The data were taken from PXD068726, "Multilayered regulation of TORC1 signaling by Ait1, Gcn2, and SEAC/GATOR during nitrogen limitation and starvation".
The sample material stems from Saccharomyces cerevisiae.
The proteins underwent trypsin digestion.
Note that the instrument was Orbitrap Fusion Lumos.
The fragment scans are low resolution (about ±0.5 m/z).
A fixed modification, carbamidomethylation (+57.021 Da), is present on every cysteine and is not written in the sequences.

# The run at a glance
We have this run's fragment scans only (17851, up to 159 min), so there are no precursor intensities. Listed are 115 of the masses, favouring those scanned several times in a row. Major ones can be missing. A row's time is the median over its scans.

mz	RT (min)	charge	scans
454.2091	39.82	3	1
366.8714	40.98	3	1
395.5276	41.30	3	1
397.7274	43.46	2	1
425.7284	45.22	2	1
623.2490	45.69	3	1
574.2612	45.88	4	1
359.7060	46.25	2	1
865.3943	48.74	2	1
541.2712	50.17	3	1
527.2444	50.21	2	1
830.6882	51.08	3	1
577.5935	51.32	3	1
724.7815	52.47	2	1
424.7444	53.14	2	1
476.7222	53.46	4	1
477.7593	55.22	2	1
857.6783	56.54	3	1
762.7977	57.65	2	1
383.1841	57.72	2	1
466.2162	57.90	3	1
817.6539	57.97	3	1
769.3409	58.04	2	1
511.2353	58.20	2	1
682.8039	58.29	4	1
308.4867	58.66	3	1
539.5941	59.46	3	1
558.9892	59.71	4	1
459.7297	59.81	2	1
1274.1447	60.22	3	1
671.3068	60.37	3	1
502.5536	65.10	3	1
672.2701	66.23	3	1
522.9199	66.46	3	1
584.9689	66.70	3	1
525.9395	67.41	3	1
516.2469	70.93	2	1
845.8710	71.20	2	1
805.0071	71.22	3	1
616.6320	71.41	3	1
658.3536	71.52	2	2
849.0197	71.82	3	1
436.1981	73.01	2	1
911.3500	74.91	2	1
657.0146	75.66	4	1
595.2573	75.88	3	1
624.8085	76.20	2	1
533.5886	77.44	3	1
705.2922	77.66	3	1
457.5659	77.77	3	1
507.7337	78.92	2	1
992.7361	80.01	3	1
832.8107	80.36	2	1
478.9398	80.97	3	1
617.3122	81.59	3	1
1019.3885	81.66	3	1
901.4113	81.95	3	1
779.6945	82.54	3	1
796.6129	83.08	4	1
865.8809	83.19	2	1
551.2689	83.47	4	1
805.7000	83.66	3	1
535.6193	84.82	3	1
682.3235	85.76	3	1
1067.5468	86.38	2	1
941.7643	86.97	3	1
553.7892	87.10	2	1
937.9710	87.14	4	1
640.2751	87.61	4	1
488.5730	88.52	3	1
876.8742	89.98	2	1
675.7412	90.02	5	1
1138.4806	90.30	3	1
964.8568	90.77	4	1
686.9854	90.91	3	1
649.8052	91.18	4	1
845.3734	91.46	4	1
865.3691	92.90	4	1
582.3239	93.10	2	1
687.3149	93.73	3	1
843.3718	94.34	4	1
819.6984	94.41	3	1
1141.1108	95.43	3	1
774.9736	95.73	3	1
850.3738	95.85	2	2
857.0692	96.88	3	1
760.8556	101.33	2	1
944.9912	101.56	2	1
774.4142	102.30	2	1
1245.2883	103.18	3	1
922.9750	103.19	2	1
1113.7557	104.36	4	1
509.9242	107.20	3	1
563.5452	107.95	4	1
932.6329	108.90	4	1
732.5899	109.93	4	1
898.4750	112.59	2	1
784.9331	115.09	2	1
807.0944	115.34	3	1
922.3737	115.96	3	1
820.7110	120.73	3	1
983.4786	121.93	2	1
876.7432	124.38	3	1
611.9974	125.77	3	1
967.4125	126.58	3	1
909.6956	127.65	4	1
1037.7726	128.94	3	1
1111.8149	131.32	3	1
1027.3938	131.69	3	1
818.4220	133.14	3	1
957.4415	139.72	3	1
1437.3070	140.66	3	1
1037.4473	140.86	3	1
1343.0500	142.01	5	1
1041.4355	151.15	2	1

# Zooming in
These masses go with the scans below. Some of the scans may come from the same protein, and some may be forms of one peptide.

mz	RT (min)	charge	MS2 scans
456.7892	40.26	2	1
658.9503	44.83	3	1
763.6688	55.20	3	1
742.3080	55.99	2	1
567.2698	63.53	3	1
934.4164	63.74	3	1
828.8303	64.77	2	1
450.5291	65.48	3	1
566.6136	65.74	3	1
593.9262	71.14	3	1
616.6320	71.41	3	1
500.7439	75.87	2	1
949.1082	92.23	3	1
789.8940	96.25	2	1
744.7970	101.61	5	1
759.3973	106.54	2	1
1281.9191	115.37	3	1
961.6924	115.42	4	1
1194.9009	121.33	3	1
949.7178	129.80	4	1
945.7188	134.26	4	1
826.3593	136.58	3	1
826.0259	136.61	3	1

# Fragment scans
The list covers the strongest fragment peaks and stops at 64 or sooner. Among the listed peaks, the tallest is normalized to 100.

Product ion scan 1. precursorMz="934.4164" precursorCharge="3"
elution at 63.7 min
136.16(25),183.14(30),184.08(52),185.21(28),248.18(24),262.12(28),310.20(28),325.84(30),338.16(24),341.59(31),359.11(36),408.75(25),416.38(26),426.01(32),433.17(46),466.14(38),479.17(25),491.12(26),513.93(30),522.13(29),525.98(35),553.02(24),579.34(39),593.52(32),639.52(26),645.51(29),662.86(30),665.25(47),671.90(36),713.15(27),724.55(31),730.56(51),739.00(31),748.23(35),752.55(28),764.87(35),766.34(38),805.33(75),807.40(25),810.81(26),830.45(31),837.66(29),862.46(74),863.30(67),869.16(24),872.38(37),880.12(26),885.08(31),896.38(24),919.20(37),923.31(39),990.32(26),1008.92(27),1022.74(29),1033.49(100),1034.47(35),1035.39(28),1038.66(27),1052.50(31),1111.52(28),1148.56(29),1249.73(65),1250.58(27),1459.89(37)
Top candidate: NNN[Deamidated]GGSTGISHASGSPLTDGNGGNSNGNSR
Estimated confidence: 60%
Close rivals: NN[Deamidated]NGGSTGISHASGSPLTDGNGGNSNGNSR 15%; N[Deamidated]NNGGSTGISHASGSPLTDGNGGNSNGNSR 5%; another sequence or form 20%
Assigned peaks for the first candidate: 262.12 is y2+, 433.17 is y4+, 748.23 is y7+, 805.33 is y8+, 862.46 is y9+, 1033.49 is y11+, 1148.56 is y12+, 1249.73 is y13+, 1459.89 is y15+, 730.56 is y15++, 408.75 is b9++, 1111.52 is b12+, 671.90 is b15++, 885.08 is b19++, 416.38 is y4-NH3+, 662.86 is y21+++ or b15-H2O++, 990.32 is b22-H2O++ or b22-NH3++, 1034.47 is y11+ 13C, 1250.58 is y13+ 13C

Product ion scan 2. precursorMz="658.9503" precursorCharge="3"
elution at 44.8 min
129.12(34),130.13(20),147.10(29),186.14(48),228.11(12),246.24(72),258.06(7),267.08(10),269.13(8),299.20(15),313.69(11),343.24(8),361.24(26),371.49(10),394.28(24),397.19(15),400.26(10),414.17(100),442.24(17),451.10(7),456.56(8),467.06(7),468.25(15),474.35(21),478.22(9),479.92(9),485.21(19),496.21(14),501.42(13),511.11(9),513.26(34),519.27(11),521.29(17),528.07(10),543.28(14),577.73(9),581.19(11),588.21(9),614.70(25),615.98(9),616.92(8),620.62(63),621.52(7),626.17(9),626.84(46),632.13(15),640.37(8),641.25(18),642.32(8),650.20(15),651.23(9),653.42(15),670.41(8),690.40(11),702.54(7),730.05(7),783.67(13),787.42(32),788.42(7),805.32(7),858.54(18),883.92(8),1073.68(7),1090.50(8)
Top candidate: ERTSS[Phospho]FNNTAHETGSEK
Estimated confidence: 65%
Close rivals: ERTSSFNNT[Phospho]AHETGSEK 15%; ERTS[Phospho]SFNNTAHETGSEK 10%; ERT[Phospho]SSFNNTAHETGSEK 5%
Assigned peaks for the first candidate: 147.10 is y1+, 521.29 is y5+, 650.20 is y6+, 787.42 is y7+, 394.28 is y7++, 858.54 is y8+, 1073.68 is y10+, 501.42 is y13+++, 615.98 is y16+++, 474.35 is b4+, 641.25 is b5+, 129.12 is y1-H2O+, 702.54 is y13-H3PO4++, 269.13 is b2-NH3+, 543.28 is b5-H3PO4+, 690.40 is b6-H3PO4+, 1090.50 is b10-H3PO4+, 642.32 is b5+ 13C

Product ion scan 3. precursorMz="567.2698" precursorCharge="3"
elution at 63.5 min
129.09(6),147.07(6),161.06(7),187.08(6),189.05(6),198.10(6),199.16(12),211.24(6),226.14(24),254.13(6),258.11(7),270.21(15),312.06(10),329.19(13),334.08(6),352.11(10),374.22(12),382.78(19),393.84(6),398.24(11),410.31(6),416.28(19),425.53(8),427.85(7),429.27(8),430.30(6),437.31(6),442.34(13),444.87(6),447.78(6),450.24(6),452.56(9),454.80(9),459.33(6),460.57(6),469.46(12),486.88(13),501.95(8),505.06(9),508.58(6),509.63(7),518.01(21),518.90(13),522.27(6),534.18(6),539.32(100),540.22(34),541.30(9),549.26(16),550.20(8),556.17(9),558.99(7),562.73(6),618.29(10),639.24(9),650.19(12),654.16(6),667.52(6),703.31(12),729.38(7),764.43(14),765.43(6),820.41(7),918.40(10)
Top candidate: STT[Phospho]PSHSGTPQPLGPR
Estimated confidence: 50%
Close rivals: STTPSHSGT[Phospho]PQPLGPR 15%; STTPS[Phospho]HSGTPQPLGPR 10%; STTPSHS[Phospho]GTPQPLGPR 10%; another sequence or form 15%
Assigned peaks for the first candidate: 329.19 is y3+, 442.34 is y4+, 539.32 is y5+, 270.21 is y5++, 667.52 is y6+, 764.43 is y7+, 189.05 is b2+, 254.13 is y2-H2O+, 522.27 is y5-NH3+, 352.11 is b3-H2O+, 918.40 is b9-H2O+, 161.06 is a2+, 540.22 is y5+ 13C, 765.43 is y7+ 13C

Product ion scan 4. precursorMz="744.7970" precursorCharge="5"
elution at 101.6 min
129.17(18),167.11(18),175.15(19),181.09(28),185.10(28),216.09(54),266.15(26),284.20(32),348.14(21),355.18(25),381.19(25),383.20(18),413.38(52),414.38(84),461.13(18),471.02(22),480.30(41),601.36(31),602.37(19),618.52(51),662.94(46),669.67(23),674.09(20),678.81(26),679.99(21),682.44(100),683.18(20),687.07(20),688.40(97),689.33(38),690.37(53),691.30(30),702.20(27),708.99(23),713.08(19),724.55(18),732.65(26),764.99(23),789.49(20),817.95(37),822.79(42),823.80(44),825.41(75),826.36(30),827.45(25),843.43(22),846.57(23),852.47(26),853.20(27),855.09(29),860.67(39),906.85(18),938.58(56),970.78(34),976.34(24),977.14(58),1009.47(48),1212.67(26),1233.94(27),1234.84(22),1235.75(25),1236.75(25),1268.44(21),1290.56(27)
Top candidate: SQPPSVVPLHLTTSTSRKT[Phospho]EQEPSLLHSAIIER selected as M+1
Estimated confidence: 20%
Close rivals: SQPPSVVPLHLTTS[Phospho]TSRKTEQEPSLLHSAIIER selected as M+1 15%; SQPPSVVPLHLTTSTS[Phospho]RKTEQEPSLLHSAIIER selected as M+1 15%; SQPPS[Phospho]VVPLHLTTSTSRKTEQEPSLLHSAIIER selected as M+1 10%; another sequence or form 40%
Assigned peaks for the first candidate: 175.15 is y1+, 601.36 is y5+, 688.40 is y6+, 825.41 is y7+, 413.38 is y7++, 938.58 is y8+, 1235.75 is y11+, 618.52 is y11++, 683.18 is y12++, 216.09 is b2+, 689.33 is y6+ 13C, 826.36 is y7+ 13C

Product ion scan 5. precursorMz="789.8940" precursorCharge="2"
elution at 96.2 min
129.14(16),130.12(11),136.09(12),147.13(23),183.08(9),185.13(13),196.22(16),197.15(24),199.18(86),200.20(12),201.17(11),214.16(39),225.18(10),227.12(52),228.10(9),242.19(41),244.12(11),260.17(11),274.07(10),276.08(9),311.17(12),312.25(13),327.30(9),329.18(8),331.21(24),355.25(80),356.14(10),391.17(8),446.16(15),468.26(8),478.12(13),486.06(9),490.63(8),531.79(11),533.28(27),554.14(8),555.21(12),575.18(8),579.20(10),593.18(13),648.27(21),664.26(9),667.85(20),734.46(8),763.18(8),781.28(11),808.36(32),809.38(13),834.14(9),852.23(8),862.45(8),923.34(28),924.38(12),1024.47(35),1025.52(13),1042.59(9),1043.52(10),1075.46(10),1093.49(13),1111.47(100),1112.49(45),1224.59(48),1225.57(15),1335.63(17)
Top candidate: LLQISTDCDSDALK
Estimated confidence: 99%
Assigned peaks: 147.13 is y1+, 260.17 is y2+, 331.21 is y3+, 446.16 is y4+, 533.28 is y5+, 648.27 is y6+, 808.36 is y7+, 923.34 is y8+, 1024.47 is y9+, 1111.47 is y10+, 1224.59 is y11+, 227.12 is b2+, 355.25 is b3+, 468.26 is b4+, 555.21 is b5+, 129.14 is y1-H2O+, 242.19 is y2-H2O+, 1093.49 is y10-H2O+, 199.18 is a2+, 327.30 is a3+, 356.14 is b3+ 13C, 809.38 is y7+ 13C, 924.38 is y8+ 13C, 1025.52 is y9+ 13C, 1112.49 is y10+ 13C, 1225.57 is y11+ 13C

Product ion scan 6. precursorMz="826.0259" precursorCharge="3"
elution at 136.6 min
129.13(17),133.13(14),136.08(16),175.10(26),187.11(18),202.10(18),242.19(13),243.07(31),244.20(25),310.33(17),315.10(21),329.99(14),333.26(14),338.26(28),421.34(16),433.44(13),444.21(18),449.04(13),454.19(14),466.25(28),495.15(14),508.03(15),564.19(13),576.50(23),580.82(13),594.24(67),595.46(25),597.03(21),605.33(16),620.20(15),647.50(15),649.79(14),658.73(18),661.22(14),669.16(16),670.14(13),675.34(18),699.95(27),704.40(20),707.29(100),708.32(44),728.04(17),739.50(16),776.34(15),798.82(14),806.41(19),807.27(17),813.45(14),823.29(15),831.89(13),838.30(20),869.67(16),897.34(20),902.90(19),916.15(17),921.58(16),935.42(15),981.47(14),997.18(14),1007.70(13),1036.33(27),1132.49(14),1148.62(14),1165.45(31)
Top candidate: NSLELELS[Phospho]DDDEDDVLQQYR
Estimated confidence: 98%
Assigned peaks: 175.10 is y1+, 338.26 is y2+, 466.25 is y3+, 594.24 is y4+, 707.29 is y5+, 806.41 is y6+, 921.58 is y7+, 1036.33 is y8+, 1165.45 is y9+, 202.10 is b2+, 315.10 is b3+, 444.21 is b4+, 1132.49 is y19-H3PO4++, 136.08 is Imm-Y, 708.32 is y5+ 13C

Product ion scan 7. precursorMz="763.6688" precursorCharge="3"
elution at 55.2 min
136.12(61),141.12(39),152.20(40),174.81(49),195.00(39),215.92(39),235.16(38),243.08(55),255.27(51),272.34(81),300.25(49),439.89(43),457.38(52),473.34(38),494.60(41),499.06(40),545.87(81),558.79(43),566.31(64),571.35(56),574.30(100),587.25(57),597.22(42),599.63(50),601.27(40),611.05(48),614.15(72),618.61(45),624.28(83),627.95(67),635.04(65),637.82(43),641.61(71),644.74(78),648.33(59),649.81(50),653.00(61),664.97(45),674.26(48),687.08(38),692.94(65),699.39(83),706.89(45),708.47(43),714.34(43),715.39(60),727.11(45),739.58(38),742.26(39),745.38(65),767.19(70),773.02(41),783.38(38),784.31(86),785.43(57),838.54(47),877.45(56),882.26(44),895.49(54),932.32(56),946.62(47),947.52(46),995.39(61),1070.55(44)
Top candidate: AGGNQPHNNTEGTQS[Phospho]SENLPR selected as M+1
Estimated confidence: 50%
Close rivals: AGGNQPHNNTEGTQSS[Phospho]ENLPR selected as M+1 10%; AGGNQPHNNTEGT[Phospho]QSSENLPR selected as M+1 10%; another sequence or form 30%
Assigned peaks for the first candidate: 272.34 is y2+, 715.39 is y6+, 995.39 is y17++, 300.25 is b4+, 895.49 is b17++, 882.26 is y7+ or y15++

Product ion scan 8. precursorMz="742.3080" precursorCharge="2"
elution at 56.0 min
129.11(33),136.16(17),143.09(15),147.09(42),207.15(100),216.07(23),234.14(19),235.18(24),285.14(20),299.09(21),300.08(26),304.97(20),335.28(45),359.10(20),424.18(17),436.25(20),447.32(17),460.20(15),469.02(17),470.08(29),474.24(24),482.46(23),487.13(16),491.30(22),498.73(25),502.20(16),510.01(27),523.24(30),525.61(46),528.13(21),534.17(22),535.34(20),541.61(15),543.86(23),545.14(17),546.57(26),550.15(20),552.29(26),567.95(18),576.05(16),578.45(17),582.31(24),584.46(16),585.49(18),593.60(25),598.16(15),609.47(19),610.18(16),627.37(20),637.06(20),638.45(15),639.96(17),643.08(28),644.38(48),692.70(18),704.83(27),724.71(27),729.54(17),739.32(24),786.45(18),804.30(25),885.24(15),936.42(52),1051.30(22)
Top candidate: SFTNS[Phospho]QTDSTTSK
Estimated confidence: 80%
Close rivals: SFT[Phospho]NSQTDSTTSK 15%
Assigned peaks for the first candidate: 147.09 is y1+, 234.14 is y2+, 335.28 is y3+, 436.25 is y4+, 523.24 is y5+, 739.32 is y7+, 235.18 is b2+, 129.11 is y1-H2O+, 216.07 is y2-H2O+, 936.42 is y9-H3PO4+, 525.61 is y10-H3PO4++, 207.15 is a2+

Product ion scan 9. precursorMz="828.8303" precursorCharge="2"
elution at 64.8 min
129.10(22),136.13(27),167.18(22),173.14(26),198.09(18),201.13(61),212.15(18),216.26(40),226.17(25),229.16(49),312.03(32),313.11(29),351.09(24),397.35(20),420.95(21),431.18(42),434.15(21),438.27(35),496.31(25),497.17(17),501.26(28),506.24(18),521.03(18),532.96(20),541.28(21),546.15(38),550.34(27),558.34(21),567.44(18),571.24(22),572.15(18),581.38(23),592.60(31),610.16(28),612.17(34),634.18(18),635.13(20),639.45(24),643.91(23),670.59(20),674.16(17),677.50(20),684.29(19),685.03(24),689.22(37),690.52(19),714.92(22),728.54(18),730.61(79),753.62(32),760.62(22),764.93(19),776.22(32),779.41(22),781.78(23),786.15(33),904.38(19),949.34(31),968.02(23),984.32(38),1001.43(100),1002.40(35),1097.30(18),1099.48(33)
Top candidate: DLTNNPQDDDSQS[Phospho]K
Estimated confidence: 90%
Close rivals: DLTNNPQDDDS[Phospho]QSK 10%
Assigned peaks for the first candidate: 1002.40 is y8+, 1099.48 is y9+, 550.34 is y9++, 714.92 is y12++, 229.16 is b2+, 558.34 is b5+, 129.10 is y1-H2O+, 216.26 is y2-H3PO4+, 431.18 is y4-H3PO4+, 546.15 is y5-H3PO4+, 776.22 is y7-H3PO4+, 904.38 is y8-H3PO4+, 1001.43 is y9-H3PO4+, 541.28 is b5-NH3+, 201.13 is a2+

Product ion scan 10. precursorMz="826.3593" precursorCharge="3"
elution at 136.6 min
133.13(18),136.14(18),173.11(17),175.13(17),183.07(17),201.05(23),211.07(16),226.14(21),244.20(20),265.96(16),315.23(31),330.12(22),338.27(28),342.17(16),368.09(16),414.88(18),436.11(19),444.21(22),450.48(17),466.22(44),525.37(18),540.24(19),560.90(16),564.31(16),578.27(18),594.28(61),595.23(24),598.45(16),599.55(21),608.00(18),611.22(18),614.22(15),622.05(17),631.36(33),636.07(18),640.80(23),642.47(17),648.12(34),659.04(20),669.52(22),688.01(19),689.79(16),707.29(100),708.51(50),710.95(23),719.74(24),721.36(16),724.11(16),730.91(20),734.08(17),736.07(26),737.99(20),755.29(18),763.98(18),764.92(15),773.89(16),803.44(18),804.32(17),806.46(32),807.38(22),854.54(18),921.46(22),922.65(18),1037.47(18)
Top candidate: NSLELELS[Phospho]DDDEDDVLQQYR selected as M+1
Estimated confidence: 98%
Assigned peaks: 175.13 is y1+, 338.27 is y2+, 466.22 is y3+, 594.28 is y4+, 707.29 is y5+, 806.46 is y6+, 921.46 is y7+, 640.80 is y10++, 315.23 is b3+, 444.21 is b4+, 540.24 is b5-NH3+, 136.14 is Imm-Y, 595.23 is y4+ 13C

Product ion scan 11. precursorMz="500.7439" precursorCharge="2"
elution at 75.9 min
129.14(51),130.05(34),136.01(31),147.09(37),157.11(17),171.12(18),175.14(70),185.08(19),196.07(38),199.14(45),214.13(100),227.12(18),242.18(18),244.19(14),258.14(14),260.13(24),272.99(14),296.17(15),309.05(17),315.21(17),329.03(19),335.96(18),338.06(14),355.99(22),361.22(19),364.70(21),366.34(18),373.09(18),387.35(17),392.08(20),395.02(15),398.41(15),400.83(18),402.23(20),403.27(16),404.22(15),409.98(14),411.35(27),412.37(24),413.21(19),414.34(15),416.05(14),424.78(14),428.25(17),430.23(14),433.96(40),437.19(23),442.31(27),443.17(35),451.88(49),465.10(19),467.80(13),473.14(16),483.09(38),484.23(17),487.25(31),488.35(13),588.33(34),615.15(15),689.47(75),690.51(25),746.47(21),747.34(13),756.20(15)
Top candidate: SS[Phospho]GTTGGLLK
Estimated confidence: 45%
Close rivals: S[Phospho]SGTTGGLLK 40%; SSGT[Phospho]TGGLLK 15%
Assigned peaks for the first candidate: 147.09 is y1+, 260.13 is y2+, 430.23 is y4+, 487.25 is y5+, 244.19 is y5++, 588.33 is y6+, 689.47 is y7+, 746.47 is y8+, 129.14 is y1-H2O+, 242.18 is y2-H2O+, 157.11 is b2-H3PO4+, 214.13 is b3-H3PO4+, 395.02 is b4-H2O+, 416.05 is b5-H3PO4+, 473.14 is b6-H3PO4+, 451.88 is precursor-H3PO4++, 488.35 is y5+ 13C, 690.51 is y7+ 13C, 747.34 is y8+ 13C

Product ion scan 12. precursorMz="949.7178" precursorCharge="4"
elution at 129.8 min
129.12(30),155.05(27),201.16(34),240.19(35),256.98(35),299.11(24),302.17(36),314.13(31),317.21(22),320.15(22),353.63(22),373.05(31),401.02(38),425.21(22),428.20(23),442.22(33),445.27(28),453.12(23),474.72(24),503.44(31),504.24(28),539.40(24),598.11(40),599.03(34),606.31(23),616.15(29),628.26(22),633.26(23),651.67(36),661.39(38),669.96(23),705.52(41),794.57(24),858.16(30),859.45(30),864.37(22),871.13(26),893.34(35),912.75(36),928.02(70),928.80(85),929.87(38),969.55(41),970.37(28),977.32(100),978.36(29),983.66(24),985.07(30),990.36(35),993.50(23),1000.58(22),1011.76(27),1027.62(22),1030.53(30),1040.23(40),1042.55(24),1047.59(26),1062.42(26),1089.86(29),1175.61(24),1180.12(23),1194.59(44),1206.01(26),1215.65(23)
Top candidate: SSM[Oxidation]S[Phospho]LENQNAIGQQQIPLSRVGS[Phospho]PGAGGPLTVQGLK
Estimated confidence: 20%
Close rivals: SSM[Oxidation]S[Phospho]LENQNAIGQQQIPLS[Phospho]RVGSPGAGGPLTVQGLK 15%; SS[Phospho]M[Oxidation]SLENQNAIGQQQIPLSRVGS[Phospho]PGAGGPLTVQGLK 15%; S[Phospho]SM[Oxidation]SLENQNAIGQQQIPLSRVGS[Phospho]PGAGGPLTVQGLK 10%; another sequence or form 40%
Assigned peaks for the first candidate: 317.21 is y3+, 445.27 is y4+, 912.75 is y9+, 969.55 is y10+, 1194.59 is y13+, 1042.55 is y21++, 1062.42 is b19++, 129.12 is y1-H2O+, 299.11 is y3-H2O+, 628.26 is y6-NH3+, 993.50 is y21-H3PO4++, 633.26 is b6-H3PO4+, 428.20 is y4-NH3+ or y8++, 970.37 is y10+ 13C

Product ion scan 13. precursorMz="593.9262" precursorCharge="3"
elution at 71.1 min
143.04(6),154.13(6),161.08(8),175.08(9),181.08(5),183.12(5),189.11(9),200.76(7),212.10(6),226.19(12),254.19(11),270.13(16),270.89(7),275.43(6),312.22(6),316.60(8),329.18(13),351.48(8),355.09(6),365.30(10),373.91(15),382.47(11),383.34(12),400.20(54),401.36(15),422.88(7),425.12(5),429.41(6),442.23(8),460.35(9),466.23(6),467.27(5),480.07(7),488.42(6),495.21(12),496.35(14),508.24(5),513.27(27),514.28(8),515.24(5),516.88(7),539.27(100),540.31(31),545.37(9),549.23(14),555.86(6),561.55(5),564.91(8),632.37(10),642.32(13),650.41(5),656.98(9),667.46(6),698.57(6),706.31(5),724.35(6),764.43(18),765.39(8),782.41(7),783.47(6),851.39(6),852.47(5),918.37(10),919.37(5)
Top candidate: STT[Phospho]PSHSGT[Phospho]PQPLGPR
Estimated confidence: 55%
Close rivals: STT[Phospho]PSHS[Phospho]GTPQPLGPR 25%; STTPS[Phospho]HSGT[Phospho]PQPLGPR 5%; another sequence or form 15%
Assigned peaks for the first candidate: 175.08 is y1+, 329.18 is y3+, 442.23 is y4+, 539.27 is y5+, 270.13 is y5++, 667.46 is y6+, 764.43 is y7+, 545.37 is y10++, 189.11 is b2+, 254.19 is y2-H2O+, 496.35 is y10-H3PO4++, 656.98 is y13-H3PO4++, 918.37 is b9-H3PO4+, 508.24 is b10-H3PO4++, 161.08 is a2+, 564.91 is y11-H3PO4++ or y15+++, 540.31 is y5+ 13C, 765.39 is y7+ 13C, 919.37 is b9-H3PO4+ 13C

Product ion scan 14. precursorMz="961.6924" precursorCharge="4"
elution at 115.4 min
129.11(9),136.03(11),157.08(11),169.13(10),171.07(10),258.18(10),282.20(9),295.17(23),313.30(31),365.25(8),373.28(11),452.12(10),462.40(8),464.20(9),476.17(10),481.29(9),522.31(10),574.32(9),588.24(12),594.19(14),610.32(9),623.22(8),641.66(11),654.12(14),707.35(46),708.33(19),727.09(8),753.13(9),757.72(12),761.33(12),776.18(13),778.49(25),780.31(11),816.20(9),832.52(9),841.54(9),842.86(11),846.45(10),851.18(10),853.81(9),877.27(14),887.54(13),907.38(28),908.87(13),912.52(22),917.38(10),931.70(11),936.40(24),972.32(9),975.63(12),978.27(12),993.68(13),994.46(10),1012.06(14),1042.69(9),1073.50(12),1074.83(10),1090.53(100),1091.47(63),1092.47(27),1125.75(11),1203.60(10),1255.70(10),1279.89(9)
Top candidate: WTNDHPSS[Phospho]PSQYQYPSQPALSTSIPSQAPSFSNR selected as M+1
Estimated confidence: 20%
Close rivals: WTNDHPSSPSQY[Phospho]QYPSQPALSTSIPSQAPSFSNR selected as M+1 15%; WTNDHPSSPSQYQY[Phospho]PSQPALSTSIPSQAPSFSNR selected as M+1 15%; WTNDHPSSPSQYQYPS[Phospho]QPALSTSIPSQAPSFSNR selected as M+1 10%; another sequence or form 40%
Assigned peaks for the first candidate: 610.32 is y5+, 707.35 is y6+, 778.49 is y7+, 1090.53 is y10+, 1203.60 is y11+, 654.12 is b5+, 1042.69 is b17++, 157.08 is y1-H2O+, 761.33 is y7-NH3+, 1073.50 is y10-NH3+, 907.38 is b8-H3PO4+, 993.68 is b17-H3PO4++ or y9+, 136.03 is Imm-Y, 708.33 is y6+ 13C, 1091.47 is y10+ 13C

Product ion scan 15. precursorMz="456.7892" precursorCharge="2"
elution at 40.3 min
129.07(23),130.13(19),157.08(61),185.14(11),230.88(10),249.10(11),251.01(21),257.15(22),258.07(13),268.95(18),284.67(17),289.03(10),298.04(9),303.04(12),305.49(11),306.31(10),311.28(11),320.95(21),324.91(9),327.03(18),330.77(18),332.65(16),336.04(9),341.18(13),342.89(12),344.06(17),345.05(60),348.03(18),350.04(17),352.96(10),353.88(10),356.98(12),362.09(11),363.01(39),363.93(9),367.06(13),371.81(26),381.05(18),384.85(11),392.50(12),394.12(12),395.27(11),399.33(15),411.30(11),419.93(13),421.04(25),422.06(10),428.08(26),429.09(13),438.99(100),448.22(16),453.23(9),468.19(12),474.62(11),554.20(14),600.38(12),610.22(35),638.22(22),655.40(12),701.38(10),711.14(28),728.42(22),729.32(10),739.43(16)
Top candidate: ALSRPIQK
Estimated confidence: 85%
Close rivals: another sequence or form 15%
Assigned peaks: 728.42 is y6+, 185.14 is b2+, 428.08 is b4+, 638.22 is b6+, 157.08 is a2+, 729.32 is y6+ 13C

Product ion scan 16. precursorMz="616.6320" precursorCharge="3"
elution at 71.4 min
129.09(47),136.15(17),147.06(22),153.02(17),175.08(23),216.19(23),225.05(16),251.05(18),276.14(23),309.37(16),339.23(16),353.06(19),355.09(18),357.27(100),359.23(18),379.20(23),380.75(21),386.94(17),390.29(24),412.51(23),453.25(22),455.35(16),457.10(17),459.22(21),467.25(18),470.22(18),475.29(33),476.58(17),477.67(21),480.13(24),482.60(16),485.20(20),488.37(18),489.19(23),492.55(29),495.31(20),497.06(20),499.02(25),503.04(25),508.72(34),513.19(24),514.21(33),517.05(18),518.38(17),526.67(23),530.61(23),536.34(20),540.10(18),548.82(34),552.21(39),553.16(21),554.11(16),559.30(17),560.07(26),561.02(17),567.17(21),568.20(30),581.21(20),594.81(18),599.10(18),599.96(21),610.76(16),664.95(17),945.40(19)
Top candidate: HIS[Phospho]AAQSQSQNLINEK
Estimated confidence: 45%
Close rivals: HISAAQS[Phospho]QSQNLINEK 45%; HISAAQSQS[Phospho]QNLINEK 10%
Assigned peaks for the first candidate: 147.06 is y1+, 276.14 is y2+, 390.29 is y3+, 945.40 is y8+, 251.05 is b2+, 489.19 is b4+, 129.09 is y1-H2O+, 485.20 is y4-H2O+, 339.23 is b7-H3PO4++, 560.07 is b5+ or b10++, 610.76 is precursor-H2O+++

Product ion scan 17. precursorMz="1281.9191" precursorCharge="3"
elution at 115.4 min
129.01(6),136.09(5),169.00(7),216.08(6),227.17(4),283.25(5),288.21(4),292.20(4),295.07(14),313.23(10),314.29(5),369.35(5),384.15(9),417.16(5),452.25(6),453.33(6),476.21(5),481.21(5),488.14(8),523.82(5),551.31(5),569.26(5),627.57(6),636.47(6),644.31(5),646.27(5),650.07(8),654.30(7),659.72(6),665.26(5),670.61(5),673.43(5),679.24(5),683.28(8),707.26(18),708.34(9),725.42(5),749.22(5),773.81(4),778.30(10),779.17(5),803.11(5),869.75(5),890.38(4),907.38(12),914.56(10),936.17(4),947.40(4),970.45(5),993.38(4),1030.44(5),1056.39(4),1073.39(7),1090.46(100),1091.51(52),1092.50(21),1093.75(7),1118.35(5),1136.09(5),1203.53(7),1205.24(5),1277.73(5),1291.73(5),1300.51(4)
Top candidate: WTNDHPSS[Phospho]PSQYQYPSQPALSTSIPSQAPSFSNR selected as M+1
Estimated confidence: 25%
Close rivals: WTNDHPSSPSQYQYPSQPALS[Phospho]TSIPSQAPSFSNR selected as M+1 15%; WTNDHPSSPSQY[Phospho]QYPSQPALSTSIPSQAPSFSNR selected as M+1 10%; WTNDHPSSPSQYQYPSQPALST[Phospho]SIPSQAPSFSNR selected as M+1 10%; another sequence or form 40%
Assigned peaks for the first candidate: 707.26 is y6+, 778.30 is y7+, 1090.46 is y10+, 1203.53 is y11+, 288.21 is b2+, 654.30 is b5+, 1073.39 is y10-NH3+, 384.15 is b3-H2O+, 907.38 is b8-H3PO4+, 136.09 is Imm-Y, 708.34 is y6+ 13C, 779.17 is y7+ 13C, 1091.51 is y10+ 13C

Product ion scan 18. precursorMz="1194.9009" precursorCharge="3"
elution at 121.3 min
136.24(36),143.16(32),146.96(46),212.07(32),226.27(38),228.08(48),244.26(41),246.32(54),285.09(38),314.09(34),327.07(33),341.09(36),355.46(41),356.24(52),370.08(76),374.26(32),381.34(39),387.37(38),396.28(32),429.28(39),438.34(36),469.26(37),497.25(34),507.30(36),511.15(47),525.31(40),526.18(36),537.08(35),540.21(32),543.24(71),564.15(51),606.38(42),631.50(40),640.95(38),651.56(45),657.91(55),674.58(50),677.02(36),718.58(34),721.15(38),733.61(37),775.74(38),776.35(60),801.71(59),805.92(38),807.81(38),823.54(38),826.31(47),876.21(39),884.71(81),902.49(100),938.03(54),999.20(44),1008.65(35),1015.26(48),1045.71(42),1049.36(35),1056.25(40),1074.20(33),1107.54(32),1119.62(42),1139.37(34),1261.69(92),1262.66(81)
Top candidate: AVGGIVAHAPSWDPNESDLVGGTNEGS[Phospho]PLDNAQVK selected as M+1
Estimated confidence: 85%
Close rivals: another sequence or form 15%
Assigned peaks: 146.96 is y1+, 246.32 is y2+, 374.26 is y3+, 674.58 is y6+, 884.71 is y8+, 285.09 is b4+, 497.25 is b6+, 776.35 is b9+, 1261.69 is b13+, 631.50 is b13++, 801.71 is b16++, 902.49 is b18++, 1008.65 is b20++, 356.24 is y3-H2O+, 143.16 is a2+, 228.08 is b3+ or y2-H2O+, 1262.66 is b13+ 13C

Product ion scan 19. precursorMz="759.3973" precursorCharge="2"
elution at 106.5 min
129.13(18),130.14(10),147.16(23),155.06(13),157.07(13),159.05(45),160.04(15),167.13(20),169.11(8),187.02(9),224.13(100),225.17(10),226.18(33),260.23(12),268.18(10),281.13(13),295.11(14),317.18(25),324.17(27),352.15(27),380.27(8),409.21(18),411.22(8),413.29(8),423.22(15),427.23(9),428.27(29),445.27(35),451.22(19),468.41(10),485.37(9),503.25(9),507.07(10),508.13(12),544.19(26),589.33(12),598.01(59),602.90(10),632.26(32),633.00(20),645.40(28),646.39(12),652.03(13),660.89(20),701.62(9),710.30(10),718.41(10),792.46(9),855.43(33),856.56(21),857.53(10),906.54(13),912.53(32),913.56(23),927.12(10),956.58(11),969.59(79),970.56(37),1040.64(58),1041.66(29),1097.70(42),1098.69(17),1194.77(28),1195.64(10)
Top candidate: VGS[Phospho]PGAGGPLTVQGLK
Estimated confidence: 99%
Assigned peaks: 147.16 is y1+, 260.23 is y2+, 317.18 is y3+, 445.27 is y4+, 645.40 is y6+, 912.53 is y9+, 969.59 is y10+, 485.37 is y10++, 1040.64 is y11+, 1097.70 is y12+, 1194.77 is y13+, 598.01 is y13++, 157.07 is b2+, 324.17 is b3+, 427.23 is y4-H2O+, 660.89 is y15-H3PO4++, 226.18 is b3-H3PO4+, 380.27 is b5-H3PO4+, 451.22 is b6-H3PO4+, 129.13 is a2+ or y1-H2O+, 428.27 is y4-NH3+ or y8++, 855.43 is y8+ or b10-H2O+, 646.39 is y6+ 13C, 913.56 is y9+ 13C, 970.56 is y10+ 13C, 1041.66 is y11+ 13C, 1098.69 is y12+ 13C, 1195.64 is y13+ 13C

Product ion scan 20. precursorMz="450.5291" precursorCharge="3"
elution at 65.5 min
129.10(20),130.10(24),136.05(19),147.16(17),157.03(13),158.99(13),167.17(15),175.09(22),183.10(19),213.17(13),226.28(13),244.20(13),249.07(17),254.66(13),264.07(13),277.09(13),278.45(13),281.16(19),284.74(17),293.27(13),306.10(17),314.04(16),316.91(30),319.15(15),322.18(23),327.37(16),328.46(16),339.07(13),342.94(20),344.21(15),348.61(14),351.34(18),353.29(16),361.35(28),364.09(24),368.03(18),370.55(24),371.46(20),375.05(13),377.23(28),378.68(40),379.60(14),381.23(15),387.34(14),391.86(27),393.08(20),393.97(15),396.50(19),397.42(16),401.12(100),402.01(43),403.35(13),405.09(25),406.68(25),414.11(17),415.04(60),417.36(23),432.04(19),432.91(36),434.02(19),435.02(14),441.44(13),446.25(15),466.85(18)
Top candidate: not identified

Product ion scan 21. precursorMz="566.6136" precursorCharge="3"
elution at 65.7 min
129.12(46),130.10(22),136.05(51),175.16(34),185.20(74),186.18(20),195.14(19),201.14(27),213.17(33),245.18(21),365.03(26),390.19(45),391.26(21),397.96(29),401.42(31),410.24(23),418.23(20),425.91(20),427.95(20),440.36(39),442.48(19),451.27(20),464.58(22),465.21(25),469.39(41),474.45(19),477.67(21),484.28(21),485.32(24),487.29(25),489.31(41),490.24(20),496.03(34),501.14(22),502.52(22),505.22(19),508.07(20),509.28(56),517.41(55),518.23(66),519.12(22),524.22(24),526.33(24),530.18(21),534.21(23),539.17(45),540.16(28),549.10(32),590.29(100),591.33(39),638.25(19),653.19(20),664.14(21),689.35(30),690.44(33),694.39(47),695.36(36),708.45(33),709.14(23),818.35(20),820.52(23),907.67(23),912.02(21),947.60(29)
Top candidate: QPITTAST[Phospho]QATQKDK
Estimated confidence: 40%
Close rivals: QPITTAS[Phospho]TQATQKDK 25%; QPIT[Phospho]TASTQATQKDK 20%; QPITT[Phospho]ASTQATQKDK 5%
Assigned peaks for the first candidate: 390.19 is y3+, 518.23 is y4+, 690.44 is y6+, 818.35 is y7+, 440.36 is b4+, 505.22 is b9++, 129.12 is y1-H2O+, 245.18 is y2-NH3+, 451.27 is y8-H3PO4++, 496.03 is b9-H2O++, 524.22 is y14+++ or b5-NH3+, 534.21 is precursor-H3PO4+++, 519.12 is y4+ 13C

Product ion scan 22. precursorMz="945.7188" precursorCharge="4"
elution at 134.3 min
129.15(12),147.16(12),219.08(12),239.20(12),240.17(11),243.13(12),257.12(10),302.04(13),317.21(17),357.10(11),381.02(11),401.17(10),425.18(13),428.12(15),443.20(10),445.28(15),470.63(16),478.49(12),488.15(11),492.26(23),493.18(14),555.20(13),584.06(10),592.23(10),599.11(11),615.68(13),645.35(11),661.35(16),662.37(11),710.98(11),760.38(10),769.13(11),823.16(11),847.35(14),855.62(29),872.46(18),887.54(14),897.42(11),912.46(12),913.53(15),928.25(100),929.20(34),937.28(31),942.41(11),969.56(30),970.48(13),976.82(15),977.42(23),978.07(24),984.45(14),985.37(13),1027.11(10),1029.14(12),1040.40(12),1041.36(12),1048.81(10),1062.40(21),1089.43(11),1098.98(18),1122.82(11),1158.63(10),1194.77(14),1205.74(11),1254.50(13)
Compared with scan 19, this peptide measures about 2262.07 Da heavier. Shared peaks include that scan's y1+, y3+, y4+, y6+, y9+, y10+ and y13+.
Top candidate: SSMSLENQNAIGQQQIPLS[Phospho]RVGS[Phospho]PGAGGPLTVQGLK
Estimated confidence: 80%
Close rivals: another sequence or form 20%
Assigned peaks: 147.16 is y1+, 317.21 is y3+, 445.28 is y4+, 645.35 is y6+, 855.62 is y8+, 912.46 is y9+, 969.56 is y10+, 1194.77 is y13+, 1062.40 is b10+, 243.13 is y2-NH3+, 928.25 is y19-H3PO4++

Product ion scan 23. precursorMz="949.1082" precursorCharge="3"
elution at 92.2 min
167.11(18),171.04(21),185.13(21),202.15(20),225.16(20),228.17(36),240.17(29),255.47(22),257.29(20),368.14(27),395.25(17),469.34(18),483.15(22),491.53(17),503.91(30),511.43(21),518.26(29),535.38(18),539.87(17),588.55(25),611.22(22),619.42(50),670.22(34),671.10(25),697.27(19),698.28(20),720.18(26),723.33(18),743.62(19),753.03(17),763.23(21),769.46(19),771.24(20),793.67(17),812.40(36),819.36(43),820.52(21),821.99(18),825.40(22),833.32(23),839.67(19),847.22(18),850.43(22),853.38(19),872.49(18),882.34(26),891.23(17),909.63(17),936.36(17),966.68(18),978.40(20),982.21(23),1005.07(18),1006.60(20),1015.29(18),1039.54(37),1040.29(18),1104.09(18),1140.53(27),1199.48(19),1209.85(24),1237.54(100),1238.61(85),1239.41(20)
Top candidate: LNSAAAAAAAAAS[Phospho]PSNSTPTGYTAEQQSR selected as M+1
Estimated confidence: 45%
Close rivals: LNSAAAAAAAAASPSNST[Phospho]PTGYTAEQQSR selected as M+1 20%; LNSAAAAAAAAASPS[Phospho]NSTPTGYTAEQQSR selected as M+1 10%; LNSAAAAAAAAASPSNS[Phospho]TPTGYTAEQQSR selected as M+1 10%; another sequence or form 15%
Assigned peaks for the first candidate: 518.26 is y4+, 819.36 is y7+, 1039.54 is y9+, 1140.53 is y10+, 1237.54 is y11+, 619.42 is y11++, 228.17 is b2+, 812.40 is b10+, 368.14 is b4-H2O+, 723.33 is b9-H2O+, 670.22 is b8+ or y12++, 853.38 is b19++ or y16-H2O++, 820.52 is y7+ 13C, 1238.61 is y11+ 13C

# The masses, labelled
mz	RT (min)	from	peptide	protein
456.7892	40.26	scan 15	ALSRPIQK	HIS4
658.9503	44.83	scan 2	ERTSS[Phospho]FNNTAHETGSEK (site uncertain)	IRA2
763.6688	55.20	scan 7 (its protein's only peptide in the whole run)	AGGNQPHNNTEGTQS[Phospho]SENLPR selected as M+1 (uncertain)	BOP3, if the peptide is right (rests on one peptide)
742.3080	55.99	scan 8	SFTNS[Phospho]QTDSTTSK (site uncertain)	MRC1
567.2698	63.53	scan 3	STT[Phospho]PSHSGTPQPLGPR (site uncertain)	RSC2
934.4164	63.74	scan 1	NNN[Deamidated]GGSTGISHASGSPLTDGNGGNSNGNSR (site uncertain)	AVT3
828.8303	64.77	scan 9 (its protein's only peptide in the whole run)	DLTNNPQDDDSQS[Phospho]K (site uncertain)	MTR3 (rests on one peptide)
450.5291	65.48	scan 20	no label	-
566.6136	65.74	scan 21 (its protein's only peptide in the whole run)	QPITTAST[Phospho]QATQKDK (site uncertain)	MFA2 (rests on one peptide)
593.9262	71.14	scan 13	STT[Phospho]PSHSGT[Phospho]PQPLGPR (site uncertain)	RSC2
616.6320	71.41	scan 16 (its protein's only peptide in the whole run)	HIS[Phospho]AAQSQSQNLINEK (site uncertain)	SKN1 (rests on one peptide)
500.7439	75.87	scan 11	SS[Phospho]GTTGGLLK (site uncertain)	AVT3
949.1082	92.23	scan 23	LNSAAAAAAAAAS[Phospho]PSNSTPTGYTAEQQSR selected as M+1 (site uncertain)	IRA2
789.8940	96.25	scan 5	LLQISTDCDSDALK	HIS4
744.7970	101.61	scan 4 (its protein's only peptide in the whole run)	SQPPSVVPLHLTTSTSRKT[Phospho]EQEPSLLHSAIIER selected as M+1 (only a guess)	MSS4, if the peptide is right (rests on one peptide)
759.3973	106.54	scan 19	VGS[Phospho]PGAGGPLTVQGLK	RSC2
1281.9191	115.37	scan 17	WTNDHPSS[Phospho]PSQYQYPSQPALSTSIPSQAPSFSNR selected as M+1 (only a guess)	AVT3, if the peptide is right
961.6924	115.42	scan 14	WTNDHPSS[Phospho]PSQYQYPSQPALSTSIPSQAPSFSNR selected as M+1 (only a guess)	AVT3, if the peptide is right
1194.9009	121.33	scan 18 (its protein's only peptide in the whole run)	AVGGIVAHAPSWDPNESDLVGGTNEGS[Phospho]PLDNAQVK selected as M+1	MOT1 (rests on one peptide)
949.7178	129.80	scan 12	SSM[Oxidation]S[Phospho]LENQNAIGQQQIPLSRVGS[Phospho]PGAGGPLTVQGLK (only a guess)	RSC2, if the peptide is right
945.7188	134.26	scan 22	SSMSLENQNAIGQQQIPLS[Phospho]RVGS[Phospho]PGAGGPLTVQGLK (uncertain)	RSC2, if the peptide is right
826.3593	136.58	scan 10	NSLELELS[Phospho]DDDEDDVLQQYR selected as M+1	MRC1
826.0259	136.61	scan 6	NSLELELS[Phospho]DDDEDDVLQQYR	MRC1

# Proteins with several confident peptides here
- Scans 1 and 11: 2 peptides of Vacuolar amino acid transporter 3 (AVT3, P36062). These scans cover residues 21-50 and 58-67 of its 692 residues. Scans 14 and 17 may belong here too.
- Scans 2 and 23: 2 peptides of Inhibitory regulator protein IRA2 (IRA2, P19158). These scans cover residues 517-545 and 627-643 of its 3079 residues.
- Scans 3, 13 and 19: 2 peptides of Chromatin structure-remodeling complex subunit RSC2 (RSC2, Q06488). These scans cover residues 241-256 and 680-695 of its 889 residues. Scans 12 and 22 may belong here too.
- Scans 5 and 15: 2 peptides of Histidine biosynthesis trifunctional protein (HIS4, P00815). These scans cover residues 206-219 and 373-380 of its 799 residues.
- Scans 6, 8 and 10: 2 peptides of Mediator of replication checkpoint protein 1 (MRC1, P25588). These scans cover residues 800-819 and 961-973 of its 1096 residues.